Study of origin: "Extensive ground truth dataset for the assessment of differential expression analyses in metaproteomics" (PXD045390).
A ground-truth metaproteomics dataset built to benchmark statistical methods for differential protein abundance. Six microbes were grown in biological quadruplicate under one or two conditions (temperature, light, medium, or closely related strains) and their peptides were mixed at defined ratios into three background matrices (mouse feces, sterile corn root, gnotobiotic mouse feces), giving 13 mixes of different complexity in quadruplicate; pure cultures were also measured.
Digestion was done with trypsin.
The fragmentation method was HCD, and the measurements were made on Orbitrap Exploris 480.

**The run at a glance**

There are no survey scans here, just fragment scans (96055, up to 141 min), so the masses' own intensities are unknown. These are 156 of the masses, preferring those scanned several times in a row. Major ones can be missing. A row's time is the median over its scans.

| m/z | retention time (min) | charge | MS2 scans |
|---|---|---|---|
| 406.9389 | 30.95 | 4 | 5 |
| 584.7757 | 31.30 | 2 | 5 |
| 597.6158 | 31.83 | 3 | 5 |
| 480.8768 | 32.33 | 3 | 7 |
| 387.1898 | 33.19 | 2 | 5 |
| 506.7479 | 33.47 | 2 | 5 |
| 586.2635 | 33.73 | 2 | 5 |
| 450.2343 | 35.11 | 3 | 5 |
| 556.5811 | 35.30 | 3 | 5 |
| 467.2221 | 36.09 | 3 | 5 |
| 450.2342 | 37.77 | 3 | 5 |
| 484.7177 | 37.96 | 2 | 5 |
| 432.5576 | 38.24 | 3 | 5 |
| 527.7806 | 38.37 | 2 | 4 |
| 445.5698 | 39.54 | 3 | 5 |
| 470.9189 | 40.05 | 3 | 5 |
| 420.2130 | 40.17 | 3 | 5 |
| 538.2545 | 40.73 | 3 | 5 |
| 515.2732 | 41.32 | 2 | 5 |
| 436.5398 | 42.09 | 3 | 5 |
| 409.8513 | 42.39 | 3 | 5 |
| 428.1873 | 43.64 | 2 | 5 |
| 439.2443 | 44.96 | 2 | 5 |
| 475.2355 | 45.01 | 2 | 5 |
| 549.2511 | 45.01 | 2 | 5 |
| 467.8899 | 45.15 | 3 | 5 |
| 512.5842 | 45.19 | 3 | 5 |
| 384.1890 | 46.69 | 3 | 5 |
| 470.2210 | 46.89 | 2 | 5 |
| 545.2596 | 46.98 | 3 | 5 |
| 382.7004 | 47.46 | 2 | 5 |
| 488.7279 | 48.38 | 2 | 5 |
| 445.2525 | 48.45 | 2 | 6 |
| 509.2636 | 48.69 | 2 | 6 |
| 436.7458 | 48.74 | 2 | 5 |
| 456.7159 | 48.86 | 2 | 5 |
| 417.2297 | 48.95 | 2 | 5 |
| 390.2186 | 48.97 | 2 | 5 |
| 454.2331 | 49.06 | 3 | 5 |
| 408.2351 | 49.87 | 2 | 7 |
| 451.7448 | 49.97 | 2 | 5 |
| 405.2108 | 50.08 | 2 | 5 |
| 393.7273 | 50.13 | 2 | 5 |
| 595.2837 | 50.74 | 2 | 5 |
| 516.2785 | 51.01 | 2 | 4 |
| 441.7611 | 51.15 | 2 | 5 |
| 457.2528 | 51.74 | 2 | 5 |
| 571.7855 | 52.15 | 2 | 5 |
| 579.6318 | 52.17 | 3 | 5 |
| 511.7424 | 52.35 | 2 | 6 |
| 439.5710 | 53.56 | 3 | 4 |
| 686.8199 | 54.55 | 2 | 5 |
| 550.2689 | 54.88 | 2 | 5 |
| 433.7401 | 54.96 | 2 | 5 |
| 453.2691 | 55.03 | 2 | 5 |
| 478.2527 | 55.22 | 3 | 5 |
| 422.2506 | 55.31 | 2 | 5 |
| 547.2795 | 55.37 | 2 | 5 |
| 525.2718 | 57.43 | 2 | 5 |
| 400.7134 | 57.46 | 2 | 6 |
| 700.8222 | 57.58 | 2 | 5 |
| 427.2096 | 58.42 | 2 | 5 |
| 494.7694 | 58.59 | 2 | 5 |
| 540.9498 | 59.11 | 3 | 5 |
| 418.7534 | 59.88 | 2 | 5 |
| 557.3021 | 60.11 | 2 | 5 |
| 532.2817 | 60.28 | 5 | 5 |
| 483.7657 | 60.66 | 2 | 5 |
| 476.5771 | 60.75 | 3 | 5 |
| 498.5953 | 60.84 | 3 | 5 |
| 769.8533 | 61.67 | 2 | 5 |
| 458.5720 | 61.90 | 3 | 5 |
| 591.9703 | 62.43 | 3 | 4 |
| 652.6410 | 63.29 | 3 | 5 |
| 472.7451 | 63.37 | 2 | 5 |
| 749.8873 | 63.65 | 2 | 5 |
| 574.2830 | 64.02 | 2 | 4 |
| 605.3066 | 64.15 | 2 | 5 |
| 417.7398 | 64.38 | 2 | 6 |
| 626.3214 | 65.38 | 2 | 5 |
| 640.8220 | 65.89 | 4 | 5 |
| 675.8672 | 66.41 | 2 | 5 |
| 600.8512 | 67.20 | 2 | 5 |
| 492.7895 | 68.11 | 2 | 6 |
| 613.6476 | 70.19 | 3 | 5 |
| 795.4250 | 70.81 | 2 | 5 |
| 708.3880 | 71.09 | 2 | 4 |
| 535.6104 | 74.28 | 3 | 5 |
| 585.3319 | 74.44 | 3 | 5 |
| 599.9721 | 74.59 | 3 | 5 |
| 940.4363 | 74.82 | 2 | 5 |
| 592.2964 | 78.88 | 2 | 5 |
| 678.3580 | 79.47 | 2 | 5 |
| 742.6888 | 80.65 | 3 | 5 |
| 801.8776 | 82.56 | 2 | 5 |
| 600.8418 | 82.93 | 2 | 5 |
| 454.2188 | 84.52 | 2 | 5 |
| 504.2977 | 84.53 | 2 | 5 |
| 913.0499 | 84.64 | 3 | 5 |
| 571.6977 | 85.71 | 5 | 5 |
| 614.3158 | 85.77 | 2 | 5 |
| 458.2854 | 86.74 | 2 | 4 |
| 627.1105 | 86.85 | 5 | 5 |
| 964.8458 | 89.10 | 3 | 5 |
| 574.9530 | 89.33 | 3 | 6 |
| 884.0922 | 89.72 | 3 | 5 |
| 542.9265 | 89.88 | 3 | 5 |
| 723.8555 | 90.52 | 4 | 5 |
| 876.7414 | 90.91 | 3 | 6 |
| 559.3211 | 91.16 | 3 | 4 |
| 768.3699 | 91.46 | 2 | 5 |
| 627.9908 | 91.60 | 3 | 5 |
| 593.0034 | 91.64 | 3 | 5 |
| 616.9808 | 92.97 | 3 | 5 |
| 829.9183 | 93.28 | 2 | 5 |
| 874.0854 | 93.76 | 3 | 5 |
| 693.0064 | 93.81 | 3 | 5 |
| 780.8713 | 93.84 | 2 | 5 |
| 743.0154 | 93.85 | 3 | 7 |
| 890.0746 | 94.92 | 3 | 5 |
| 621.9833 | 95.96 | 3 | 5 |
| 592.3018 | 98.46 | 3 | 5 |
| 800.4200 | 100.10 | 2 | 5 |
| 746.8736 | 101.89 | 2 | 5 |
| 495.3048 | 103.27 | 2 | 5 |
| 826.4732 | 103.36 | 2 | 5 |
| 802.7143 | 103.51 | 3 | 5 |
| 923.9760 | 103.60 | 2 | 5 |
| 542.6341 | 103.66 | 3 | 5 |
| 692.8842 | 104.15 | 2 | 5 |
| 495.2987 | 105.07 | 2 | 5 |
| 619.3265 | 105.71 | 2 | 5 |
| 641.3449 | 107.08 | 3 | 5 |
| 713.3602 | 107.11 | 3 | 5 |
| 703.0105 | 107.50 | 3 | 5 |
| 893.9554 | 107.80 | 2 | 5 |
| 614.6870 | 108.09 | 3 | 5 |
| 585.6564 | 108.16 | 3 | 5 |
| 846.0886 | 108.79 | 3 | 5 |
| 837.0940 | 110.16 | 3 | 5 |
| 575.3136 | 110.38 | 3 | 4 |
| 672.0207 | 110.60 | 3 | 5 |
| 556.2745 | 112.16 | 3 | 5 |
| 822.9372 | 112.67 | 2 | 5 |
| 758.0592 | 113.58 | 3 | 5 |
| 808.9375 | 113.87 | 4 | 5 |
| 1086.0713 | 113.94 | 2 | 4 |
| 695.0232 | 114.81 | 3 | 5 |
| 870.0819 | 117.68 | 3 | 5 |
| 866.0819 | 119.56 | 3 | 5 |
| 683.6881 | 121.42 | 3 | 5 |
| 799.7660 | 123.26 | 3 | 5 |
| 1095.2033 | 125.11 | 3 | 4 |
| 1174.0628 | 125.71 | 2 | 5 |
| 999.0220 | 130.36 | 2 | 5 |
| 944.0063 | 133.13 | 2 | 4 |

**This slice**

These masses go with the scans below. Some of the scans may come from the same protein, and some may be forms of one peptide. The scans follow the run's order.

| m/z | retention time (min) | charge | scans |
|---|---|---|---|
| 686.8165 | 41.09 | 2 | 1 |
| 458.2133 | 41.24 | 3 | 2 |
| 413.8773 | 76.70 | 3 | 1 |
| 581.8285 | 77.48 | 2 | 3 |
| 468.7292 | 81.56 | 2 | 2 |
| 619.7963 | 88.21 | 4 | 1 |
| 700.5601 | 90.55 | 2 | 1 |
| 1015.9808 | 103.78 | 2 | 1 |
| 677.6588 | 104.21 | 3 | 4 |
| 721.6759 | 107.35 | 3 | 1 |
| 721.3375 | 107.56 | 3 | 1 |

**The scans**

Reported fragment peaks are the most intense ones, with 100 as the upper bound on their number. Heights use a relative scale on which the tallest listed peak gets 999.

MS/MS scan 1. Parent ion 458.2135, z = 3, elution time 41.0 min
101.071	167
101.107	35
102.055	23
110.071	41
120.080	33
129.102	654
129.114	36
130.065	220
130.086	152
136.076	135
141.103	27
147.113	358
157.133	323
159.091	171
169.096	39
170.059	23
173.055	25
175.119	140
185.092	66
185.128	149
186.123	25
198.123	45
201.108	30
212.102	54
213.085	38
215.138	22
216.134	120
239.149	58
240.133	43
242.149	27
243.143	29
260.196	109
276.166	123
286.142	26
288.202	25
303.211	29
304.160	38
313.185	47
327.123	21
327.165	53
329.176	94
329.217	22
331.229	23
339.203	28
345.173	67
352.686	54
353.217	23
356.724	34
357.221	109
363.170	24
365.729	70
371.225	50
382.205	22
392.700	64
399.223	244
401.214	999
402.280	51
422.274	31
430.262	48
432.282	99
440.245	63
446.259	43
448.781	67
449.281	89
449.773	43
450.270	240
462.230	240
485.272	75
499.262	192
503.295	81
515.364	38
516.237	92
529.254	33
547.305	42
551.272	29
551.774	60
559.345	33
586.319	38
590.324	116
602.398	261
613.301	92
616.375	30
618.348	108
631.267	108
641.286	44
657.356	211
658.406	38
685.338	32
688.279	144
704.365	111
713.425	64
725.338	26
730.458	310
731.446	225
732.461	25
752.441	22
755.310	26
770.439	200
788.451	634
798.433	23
Explained peaks:
mz,ion
175.119,y1
304.160,y2
401.214,y3
201.108,y3++
516.237,y4
631.267,y5
688.279,y6
499.262,b4
685.338,b5
239.149,b2-NH3
120.080,b2-NH3++
725.338,b6-NH3
363.170,b6-NH3++
357.221,a3
102.055,immonium E
129.114,immonium R
159.091,immonium W
Call: VRENWGDDPER (very strong, 99%)
Source protein: GTPase Era (era, Q1MJ53, Rhizobium johnstonii)
Probably co-isolated: KGLADTALK [z=2] - y1 147.113, b2 186.123, y2 260.196, y4 432.282, b5 485.272, y5 547.305, b6 586.319, b7 657.356, b8 770.439, y8 788.451

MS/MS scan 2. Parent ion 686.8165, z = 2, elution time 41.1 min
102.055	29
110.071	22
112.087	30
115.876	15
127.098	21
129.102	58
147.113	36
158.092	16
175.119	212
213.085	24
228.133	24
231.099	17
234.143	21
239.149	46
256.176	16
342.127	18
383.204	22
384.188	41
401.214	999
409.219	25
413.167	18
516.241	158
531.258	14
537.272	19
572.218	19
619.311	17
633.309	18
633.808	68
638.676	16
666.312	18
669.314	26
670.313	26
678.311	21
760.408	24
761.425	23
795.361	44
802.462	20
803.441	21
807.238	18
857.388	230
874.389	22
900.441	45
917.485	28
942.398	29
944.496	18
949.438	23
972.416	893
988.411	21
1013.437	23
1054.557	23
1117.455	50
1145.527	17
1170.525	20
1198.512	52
The same neutral mass as scan 1, in a different charge state and at about the same time. The peaks in common include scan 1's y1, y3 and y4.
Explained peaks:
mz,ion
175.119,y1
401.214,y3
516.241,y4
988.411,y8
1117.455,y9
256.176,b2
857.388,b7
972.416,b8
1198.512,b10
158.092,y1-NH3
383.204,y3-H2O
384.188,y3-NH3
239.149,b2-NH3
213.085,internal DP
342.127,internal DPE
102.055,immonium E
112.087,immonium R-NH3
Call: VRENWGDDPER (very strong, 99%)
Source protein: GTPase Era (era, Q1MJ53, Rhizobium johnstonii)

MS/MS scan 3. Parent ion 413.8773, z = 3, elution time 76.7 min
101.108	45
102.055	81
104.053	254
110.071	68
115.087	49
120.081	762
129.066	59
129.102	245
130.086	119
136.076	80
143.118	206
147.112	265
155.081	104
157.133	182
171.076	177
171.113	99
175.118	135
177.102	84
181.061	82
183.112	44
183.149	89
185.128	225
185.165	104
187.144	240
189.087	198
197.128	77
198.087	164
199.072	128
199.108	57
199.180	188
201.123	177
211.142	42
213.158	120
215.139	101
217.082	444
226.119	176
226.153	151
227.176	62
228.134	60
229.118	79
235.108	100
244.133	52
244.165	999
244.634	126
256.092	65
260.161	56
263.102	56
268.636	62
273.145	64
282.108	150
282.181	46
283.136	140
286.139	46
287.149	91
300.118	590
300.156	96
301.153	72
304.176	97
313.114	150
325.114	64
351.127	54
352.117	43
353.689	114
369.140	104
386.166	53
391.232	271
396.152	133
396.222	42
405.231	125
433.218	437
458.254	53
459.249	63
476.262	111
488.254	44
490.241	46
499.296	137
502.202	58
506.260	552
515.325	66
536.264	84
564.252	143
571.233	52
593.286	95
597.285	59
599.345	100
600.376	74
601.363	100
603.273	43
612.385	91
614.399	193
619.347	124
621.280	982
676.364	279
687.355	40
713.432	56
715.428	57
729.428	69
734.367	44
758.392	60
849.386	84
Explained peaks:
mz,ion
147.112,y1
244.165,y2
391.232,y3
506.260,y4
619.347,y5
676.364,y6
304.176,b2
433.218,b3
621.280,b5
734.367,b6
849.386,b7
129.102,y1-H2O
130.086,y1-NH3
226.153,y2-H2O
488.254,y4-H2O
287.149,b2-NH3
603.273,b5-H2O
593.286,a5
286.139,internal GLD
101.108,immonium K
102.055,immonium E
104.053,immonium M
120.081,immonium F
Call: FREMGLDFPK (very strong, 99%)
Source protein: GTPase Era (era, Q1MJ53, Rhizobium johnstonii)

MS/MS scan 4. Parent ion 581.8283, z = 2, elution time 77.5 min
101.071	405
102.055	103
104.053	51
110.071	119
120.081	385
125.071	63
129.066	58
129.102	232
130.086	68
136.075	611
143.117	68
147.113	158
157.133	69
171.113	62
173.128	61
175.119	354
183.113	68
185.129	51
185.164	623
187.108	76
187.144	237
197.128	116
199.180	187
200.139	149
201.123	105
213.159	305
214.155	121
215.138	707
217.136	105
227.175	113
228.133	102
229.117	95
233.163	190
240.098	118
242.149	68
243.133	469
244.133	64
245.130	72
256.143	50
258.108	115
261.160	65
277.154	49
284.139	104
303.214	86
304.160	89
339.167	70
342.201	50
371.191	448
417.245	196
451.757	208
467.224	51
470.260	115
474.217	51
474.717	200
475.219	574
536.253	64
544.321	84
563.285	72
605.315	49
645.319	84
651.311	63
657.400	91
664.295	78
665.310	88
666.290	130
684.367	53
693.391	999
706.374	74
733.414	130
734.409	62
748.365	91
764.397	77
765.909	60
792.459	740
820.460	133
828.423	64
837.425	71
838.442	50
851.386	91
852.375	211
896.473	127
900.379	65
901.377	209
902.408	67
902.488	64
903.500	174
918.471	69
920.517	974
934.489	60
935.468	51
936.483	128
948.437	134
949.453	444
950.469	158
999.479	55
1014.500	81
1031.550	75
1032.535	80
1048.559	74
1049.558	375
Explained peaks:
mz,ion
175.119,y1
304.160,y2
417.245,y3
693.391,y5
792.459,y6
920.517,y7
1049.558,y8
243.133,b2
371.191,b3
470.260,b4
563.285,y4-NH3
451.757,y7-H2O++
1031.550,y8-H2O
1032.535,y8-NH3
215.138,a2
185.164,internal VI-CO
200.139,internal QV-CO
213.159,internal VI
228.133,internal QV
240.098,internal EQ-H2O
258.108,internal EQ
277.154,internal IY
101.071,immonium Q
102.055,immonium E
136.075,immonium Y
Call: IEQVIYLER (very strong, 99%)
Source protein: GTPase Era (era, Q1MJ53, Rhizobium johnstonii)

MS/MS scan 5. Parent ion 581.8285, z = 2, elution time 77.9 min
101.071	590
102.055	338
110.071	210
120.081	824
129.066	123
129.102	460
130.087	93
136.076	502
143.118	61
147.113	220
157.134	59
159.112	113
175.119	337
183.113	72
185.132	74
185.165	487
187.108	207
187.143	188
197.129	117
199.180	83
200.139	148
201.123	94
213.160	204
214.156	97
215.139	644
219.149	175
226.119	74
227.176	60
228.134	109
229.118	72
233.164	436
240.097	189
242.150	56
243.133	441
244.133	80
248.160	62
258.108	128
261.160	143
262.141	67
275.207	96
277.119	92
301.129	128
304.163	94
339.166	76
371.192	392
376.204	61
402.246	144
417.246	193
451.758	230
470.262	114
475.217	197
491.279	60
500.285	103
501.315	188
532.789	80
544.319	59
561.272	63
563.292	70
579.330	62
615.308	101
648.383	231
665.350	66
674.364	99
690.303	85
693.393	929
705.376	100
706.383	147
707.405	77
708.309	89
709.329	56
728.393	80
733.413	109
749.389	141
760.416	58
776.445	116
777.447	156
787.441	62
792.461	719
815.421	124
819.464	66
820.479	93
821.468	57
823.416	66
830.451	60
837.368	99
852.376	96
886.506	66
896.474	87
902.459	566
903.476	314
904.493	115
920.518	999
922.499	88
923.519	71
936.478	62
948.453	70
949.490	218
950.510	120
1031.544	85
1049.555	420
Same precursor as scan 4 and at about the same time. Recurring here: that scan's b4, y1, y2, y3, y5, y6, y7 and y8.
Explained peaks:
mz,ion
175.119,y1
304.163,y2
417.246,y3
693.393,y5
792.461,y6
920.518,y7
1049.555,y8
243.133,b2
371.192,b3
470.262,b4
451.758,y7-H2O++
1031.544,y8-H2O
728.393,b6-H2O
215.139,a2
101.071,immonium Q
102.055,immonium E
136.076,immonium Y
Call: IEQVIYLER (very strong, 99%)
Source protein: GTPase Era (era, Q1MJ53, Rhizobium johnstonii)
Probably co-isolated: YHFTSAEQQFVNLR [z=3] - b2 301.129, y3 402.246, y4 501.315, y5 648.383, y6 776.445

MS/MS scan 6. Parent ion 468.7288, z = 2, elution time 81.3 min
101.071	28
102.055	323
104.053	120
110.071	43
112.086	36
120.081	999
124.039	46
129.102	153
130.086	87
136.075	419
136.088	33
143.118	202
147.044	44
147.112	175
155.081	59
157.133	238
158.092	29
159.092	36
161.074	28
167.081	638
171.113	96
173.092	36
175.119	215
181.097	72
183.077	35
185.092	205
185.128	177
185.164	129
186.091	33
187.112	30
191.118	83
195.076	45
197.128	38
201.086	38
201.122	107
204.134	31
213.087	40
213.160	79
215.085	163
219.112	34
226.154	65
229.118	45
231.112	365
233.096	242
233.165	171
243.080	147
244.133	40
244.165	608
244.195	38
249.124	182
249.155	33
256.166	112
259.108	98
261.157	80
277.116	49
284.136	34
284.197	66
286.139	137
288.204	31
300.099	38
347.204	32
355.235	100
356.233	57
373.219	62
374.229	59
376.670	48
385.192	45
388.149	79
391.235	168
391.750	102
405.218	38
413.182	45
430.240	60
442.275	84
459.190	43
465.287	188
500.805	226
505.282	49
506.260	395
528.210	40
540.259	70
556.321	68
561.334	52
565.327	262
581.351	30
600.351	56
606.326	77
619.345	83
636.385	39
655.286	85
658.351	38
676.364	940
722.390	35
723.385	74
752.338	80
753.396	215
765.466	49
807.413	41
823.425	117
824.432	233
Against scan 3, this peptide measures about 303.17 Da lighter. Recurring here: scan 3's y1, y2, y3, y4, y5 and y6.
Explained peaks:
mz,ion
147.112,y1
244.165,y2
391.235,y3
506.260,y4
619.345,y5
676.364,y6
807.413,y7
129.102,y1-H2O
130.086,y1-NH3
226.154,y2-H2O
658.351,y6-H2O
243.080,b2-H2O
300.099,b3-H2O
413.182,b4-H2O
528.210,b5-H2O
102.055,a1
233.096,a2
286.139,internal GLD
104.053,immonium M
120.081,immonium F
Call: EMGLDFPK (very strong, 99%)
Source protein: GTPase Era (era, Q1MJ53, Rhizobium johnstonii)

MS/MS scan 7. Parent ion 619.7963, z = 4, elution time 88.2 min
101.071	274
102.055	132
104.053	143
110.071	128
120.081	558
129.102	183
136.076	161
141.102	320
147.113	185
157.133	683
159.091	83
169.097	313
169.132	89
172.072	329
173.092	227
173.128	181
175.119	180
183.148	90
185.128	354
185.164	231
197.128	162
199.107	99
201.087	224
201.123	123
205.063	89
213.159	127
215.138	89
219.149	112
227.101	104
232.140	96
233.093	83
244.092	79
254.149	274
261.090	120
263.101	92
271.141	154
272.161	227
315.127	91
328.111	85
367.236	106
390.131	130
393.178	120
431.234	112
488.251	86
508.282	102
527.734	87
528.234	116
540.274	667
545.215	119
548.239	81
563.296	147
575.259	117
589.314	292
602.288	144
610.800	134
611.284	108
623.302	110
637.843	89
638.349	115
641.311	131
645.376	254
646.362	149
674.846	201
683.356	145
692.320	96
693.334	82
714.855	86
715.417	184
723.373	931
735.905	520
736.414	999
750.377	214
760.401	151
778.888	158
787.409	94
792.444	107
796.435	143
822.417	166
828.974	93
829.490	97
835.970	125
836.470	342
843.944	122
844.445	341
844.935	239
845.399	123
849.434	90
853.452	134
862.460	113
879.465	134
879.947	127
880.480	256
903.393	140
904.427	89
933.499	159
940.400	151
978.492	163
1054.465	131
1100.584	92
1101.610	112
Explained peaks: -
Call: not identified

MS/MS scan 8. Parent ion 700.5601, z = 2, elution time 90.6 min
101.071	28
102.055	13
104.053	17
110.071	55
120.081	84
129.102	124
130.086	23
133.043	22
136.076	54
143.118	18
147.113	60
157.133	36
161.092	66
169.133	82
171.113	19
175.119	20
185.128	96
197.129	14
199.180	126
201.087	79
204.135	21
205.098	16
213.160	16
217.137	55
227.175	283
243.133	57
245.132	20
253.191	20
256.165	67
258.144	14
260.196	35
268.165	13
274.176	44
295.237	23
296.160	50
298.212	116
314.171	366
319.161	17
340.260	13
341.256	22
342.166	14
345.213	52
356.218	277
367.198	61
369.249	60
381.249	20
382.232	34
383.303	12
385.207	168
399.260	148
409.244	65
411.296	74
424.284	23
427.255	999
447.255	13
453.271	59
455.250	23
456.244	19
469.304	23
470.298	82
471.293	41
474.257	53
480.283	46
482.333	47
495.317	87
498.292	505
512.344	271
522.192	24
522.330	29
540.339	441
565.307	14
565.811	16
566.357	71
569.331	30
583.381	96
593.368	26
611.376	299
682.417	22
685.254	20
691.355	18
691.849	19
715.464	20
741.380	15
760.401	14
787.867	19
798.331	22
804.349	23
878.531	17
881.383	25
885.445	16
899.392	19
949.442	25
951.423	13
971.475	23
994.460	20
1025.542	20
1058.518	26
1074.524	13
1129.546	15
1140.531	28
Explained peaks: -
Call: no reliable match
Some peaks fit a peptide that may have been co-isolated: AGYKPGDDM(ox)C(cam)LGLDC(cam)ASTEFFKDGK [z=4] - y1 147.113, y2 204.135, y3 319.161, y4 447.255, b8 804.349, y9 1058.518, y10 1129.546

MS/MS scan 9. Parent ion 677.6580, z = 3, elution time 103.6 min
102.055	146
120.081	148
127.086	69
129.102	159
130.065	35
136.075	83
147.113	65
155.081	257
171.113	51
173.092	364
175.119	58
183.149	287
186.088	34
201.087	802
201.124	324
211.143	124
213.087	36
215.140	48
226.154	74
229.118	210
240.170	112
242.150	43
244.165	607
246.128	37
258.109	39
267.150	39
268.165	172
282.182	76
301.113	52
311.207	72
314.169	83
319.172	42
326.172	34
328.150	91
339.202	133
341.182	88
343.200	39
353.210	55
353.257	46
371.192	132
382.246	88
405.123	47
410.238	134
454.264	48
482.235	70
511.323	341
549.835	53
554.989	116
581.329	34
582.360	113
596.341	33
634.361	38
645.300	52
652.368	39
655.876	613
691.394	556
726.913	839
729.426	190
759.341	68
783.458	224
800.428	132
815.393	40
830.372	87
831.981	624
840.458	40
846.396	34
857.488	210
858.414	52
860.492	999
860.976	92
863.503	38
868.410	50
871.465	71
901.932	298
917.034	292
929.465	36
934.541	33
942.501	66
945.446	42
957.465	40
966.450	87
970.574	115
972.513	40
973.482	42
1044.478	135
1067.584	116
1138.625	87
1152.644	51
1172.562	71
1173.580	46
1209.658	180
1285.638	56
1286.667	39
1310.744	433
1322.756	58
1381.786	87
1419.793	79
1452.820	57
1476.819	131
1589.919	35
Explained peaks:
mz,ion
175.119,y1
319.172,y3
482.235,y4
645.300,y5
759.341,y6
830.372,y7
1044.478,y9
1172.562,y10
1285.638,y11
858.414,y15++
901.932,y16++
966.450,y17++
229.118,b2
201.124,a2
102.055,immonium E
136.075,immonium Y
Call: VESSDDILKDVANYYSGR (strong, 90%)
Source protein: Methyltransferase domain-containing protein (GR204_25345, A0A6P0BEP2, Rhizobium leguminosarum)
Probably co-isolated: AEIGPIAAPDKIQFAPGLPK [z=3] - y1 147.113, b2 201.087, y2 244.165, b3 314.169, b4 371.192, y5 511.323, b6 581.329, y6 582.360, b7 652.368, y7 729.426, y8 857.488, y9 970.574, y12 1310.744, y13 1381.786, y14 1452.820

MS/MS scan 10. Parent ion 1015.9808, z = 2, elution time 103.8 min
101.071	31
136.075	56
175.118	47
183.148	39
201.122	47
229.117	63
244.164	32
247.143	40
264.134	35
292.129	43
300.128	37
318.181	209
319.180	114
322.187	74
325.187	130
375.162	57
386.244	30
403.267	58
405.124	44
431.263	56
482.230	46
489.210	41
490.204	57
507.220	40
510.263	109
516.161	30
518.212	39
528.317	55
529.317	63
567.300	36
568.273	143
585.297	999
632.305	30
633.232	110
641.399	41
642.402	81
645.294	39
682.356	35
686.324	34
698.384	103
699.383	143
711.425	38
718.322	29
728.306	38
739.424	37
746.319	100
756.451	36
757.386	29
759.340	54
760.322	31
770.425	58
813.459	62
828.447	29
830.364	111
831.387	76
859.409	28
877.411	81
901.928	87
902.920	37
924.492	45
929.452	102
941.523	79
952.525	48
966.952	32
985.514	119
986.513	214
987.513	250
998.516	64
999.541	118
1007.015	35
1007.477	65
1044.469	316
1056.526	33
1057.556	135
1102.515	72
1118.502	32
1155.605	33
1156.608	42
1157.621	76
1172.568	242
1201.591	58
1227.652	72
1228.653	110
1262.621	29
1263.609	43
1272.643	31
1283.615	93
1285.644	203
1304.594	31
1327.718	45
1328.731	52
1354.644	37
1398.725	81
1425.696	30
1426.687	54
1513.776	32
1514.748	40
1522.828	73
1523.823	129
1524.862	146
Same neutral mass as scan 9, at another charge and at about the same time. The peaks in common include that scan's y4, y5, y6, y7, y9, y10, y11 and y16++.
Explained peaks:
mz,ion
175.118,y1
482.230,y4
645.294,y5
759.340,y6
830.364,y7
929.452,y8
1044.469,y9
1172.568,y10
1285.644,y11
1398.725,y12
1513.776,y13
757.386,y13++
901.928,y16++
229.117,b2
518.212,b5
633.232,b6
746.319,b7
859.409,b8
987.513,b9
1102.515,b10
1201.591,b11
1272.643,b12
728.306,b7-H2O
201.122,a2
718.322,a7
1007.477,precursor-NH3++
405.124,internal SSDD
136.075,immonium Y
Call: VESSDDILKDVANYYSGR (very strong, 99%)
Source protein: Methyltransferase domain-containing protein (GR204_25345, A0A6P0BEP2, Rhizobium leguminosarum)

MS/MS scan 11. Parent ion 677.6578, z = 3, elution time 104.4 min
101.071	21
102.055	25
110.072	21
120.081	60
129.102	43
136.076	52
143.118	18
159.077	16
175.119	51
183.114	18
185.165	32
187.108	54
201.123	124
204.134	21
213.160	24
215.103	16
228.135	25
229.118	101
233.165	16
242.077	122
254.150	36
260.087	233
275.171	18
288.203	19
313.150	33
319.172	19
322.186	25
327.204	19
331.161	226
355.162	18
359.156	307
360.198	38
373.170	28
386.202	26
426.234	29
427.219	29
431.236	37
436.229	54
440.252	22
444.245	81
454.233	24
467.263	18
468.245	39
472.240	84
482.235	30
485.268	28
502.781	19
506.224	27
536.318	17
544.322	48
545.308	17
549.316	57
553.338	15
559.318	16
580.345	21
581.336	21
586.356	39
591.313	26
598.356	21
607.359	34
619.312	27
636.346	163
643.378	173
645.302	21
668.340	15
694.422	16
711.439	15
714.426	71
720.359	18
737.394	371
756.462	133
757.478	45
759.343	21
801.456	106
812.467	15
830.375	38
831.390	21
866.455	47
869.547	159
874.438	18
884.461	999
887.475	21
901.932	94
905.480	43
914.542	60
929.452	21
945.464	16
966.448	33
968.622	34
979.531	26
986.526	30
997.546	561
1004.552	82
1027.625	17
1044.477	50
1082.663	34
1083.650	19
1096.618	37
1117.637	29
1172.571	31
The same precursor as scan 9. Shared peaks include scan 9's y4, y5, y6, y7, y9, y10, y16++ and y17++.
Explained peaks:
mz,ion
175.119,y1
319.172,y3
482.235,y4
645.302,y5
759.343,y6
830.375,y7
929.452,y8
1044.477,y9
1172.571,y10
901.932,y16++
966.448,y17++
229.118,b2
201.123,a2
102.055,immonium E
136.076,immonium Y
Call: VESSDDILKDVANYYSGR (strong, 90%)
Source protein: Methyltransferase domain-containing protein (GR204_25345, A0A6P0BEP2, Rhizobium leguminosarum)
Probably co-isolated: GSDVIFTSINFR [z=2] - b3 260.087, y2 322.186, b4 359.156, y3 436.229, b5 472.240, y4 549.316, b6 619.312, y5 636.346, b7 720.359, y6 737.394, y7 884.461, y8 997.546, y9 1096.618

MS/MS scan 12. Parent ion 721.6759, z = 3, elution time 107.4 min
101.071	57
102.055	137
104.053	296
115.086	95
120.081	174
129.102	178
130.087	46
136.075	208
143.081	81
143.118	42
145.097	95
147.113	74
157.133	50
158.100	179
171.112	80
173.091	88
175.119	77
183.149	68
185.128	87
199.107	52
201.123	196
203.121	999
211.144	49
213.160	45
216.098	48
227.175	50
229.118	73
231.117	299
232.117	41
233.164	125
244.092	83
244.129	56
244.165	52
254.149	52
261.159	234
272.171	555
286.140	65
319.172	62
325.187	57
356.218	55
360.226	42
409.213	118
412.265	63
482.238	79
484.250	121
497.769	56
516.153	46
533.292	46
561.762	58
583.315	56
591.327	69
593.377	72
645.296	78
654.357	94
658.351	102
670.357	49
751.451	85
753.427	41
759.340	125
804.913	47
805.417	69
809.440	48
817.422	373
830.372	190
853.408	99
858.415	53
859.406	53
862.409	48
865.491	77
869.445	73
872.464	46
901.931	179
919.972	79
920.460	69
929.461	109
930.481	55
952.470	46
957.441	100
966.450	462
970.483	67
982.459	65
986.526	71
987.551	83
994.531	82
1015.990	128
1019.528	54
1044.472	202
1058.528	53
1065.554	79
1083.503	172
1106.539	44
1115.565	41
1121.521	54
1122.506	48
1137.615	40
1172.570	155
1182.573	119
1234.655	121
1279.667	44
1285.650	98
Explained peaks:
mz,ion
175.119,y1
319.172,y3
482.238,y4
645.296,y5
759.340,y6
830.372,y7
1044.472,y9
1172.570,y10
1285.650,y11
858.415,y15++
901.931,y16++
966.450,y17++
1015.990,y18++
231.117,b2
957.441,b17-NH3++
203.121,a2
286.140,internal DVA
102.055,immonium E
104.053,immonium M
136.075,immonium Y
Call: MVESSDDILKDVANYYSGR with an M+1 precursor (very strong, 99%)
Source protein: Methyltransferase domain-containing protein (GR204_25345, A0A6P0BEP2, Rhizobium leguminosarum)

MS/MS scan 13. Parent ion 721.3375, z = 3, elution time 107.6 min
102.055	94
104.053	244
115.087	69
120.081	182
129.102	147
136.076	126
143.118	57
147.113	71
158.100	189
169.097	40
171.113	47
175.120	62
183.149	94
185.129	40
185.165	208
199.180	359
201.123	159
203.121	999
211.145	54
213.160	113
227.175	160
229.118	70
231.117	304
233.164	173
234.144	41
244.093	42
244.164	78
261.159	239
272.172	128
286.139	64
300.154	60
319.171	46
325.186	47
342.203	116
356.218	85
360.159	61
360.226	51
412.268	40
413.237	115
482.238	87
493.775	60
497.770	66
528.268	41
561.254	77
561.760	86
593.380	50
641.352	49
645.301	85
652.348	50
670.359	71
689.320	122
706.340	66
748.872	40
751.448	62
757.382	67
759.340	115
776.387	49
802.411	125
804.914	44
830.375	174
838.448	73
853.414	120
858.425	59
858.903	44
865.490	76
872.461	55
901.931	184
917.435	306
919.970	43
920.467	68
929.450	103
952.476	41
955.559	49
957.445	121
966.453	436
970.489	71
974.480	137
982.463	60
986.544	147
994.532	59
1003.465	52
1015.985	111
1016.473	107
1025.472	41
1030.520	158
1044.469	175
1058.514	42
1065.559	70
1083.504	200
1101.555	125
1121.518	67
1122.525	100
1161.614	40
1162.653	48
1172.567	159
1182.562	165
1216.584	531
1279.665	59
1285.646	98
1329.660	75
Compared with scan 9, this peptide measures about 131.04 Da heavier. Shared peaks include scan 9's y6, y7, y9, y10, y11, y15++, y16++ and y17++. Moved by the same mass: that scan's b2 to 360.159 (b3 here).
Explained peaks:
mz,ion
175.120,y1
319.171,y3
482.238,y4
645.301,y5
759.340,y6
830.375,y7
929.450,y8
1044.469,y9
1172.567,y10
1285.646,y11
757.382,y13++
858.425,y15++
901.931,y16++
966.453,y17++
1015.985,y18++
231.117,b2
360.159,b3
748.872,y13-NH3++
957.445,b17-NH3++
203.121,a2
286.139,internal DVA
102.055,immonium E
104.053,immonium M
136.076,immonium Y
Call: MVESSDDILKDVANYYSGR (very strong, 99%)
Source protein: Methyltransferase domain-containing protein (GR204_25345, A0A6P0BEP2, Rhizobium leguminosarum)
Probably co-isolated: IIDALDIYSTYR [z=2] - b2 227.175, b3 342.203, b4 413.237, b6 641.352, y6 802.411, y7 917.435, y8 1030.520, y9 1101.555, y10 1216.584, y11 1329.660

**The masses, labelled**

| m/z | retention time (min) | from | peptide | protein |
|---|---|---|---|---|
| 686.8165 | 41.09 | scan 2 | VRENWGDDPER | era |
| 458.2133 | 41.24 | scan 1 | VRENWGDDPER | era |
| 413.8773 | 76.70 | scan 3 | FREMGLDFPK | era |
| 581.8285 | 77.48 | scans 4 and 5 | IEQVIYLER | era |
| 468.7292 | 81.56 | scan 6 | EMGLDFPK | era |
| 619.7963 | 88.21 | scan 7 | unlabelled | - |
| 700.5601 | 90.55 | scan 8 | unlabelled | - |
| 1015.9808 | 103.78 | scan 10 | VESSDDILKDVANYYSGR | Methyltransferase domain-containing protein (A0A6P0BEP2) |
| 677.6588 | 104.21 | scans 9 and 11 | VESSDDILKDVANYYSGR | Methyltransferase domain-containing protein (A0A6P0BEP2) |
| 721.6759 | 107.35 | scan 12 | MVESSDDILKDVANYYSGR with an M+1 precursor | Methyltransferase domain-containing protein (A0A6P0BEP2) |
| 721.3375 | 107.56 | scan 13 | MVESSDDILKDVANYYSGR | Methyltransferase domain-containing protein (A0A6P0BEP2) |

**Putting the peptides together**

- Scans 1, 2, 3, 4, 5 and 6: 4 peptides of GTPase Era (era, Q1MJ53, Rhizobium johnstonii). These scans cover residues 243-251 and 293-313 of its 313 residues.
- Scans 9, 10, 11, 12 and 13: 2 peptides of Methyltransferase domain-containing protein (GR204_25345, A0A6P0BEP2, Rhizobium leguminosarum). These scans cover residues 1-19 of its 211 residues.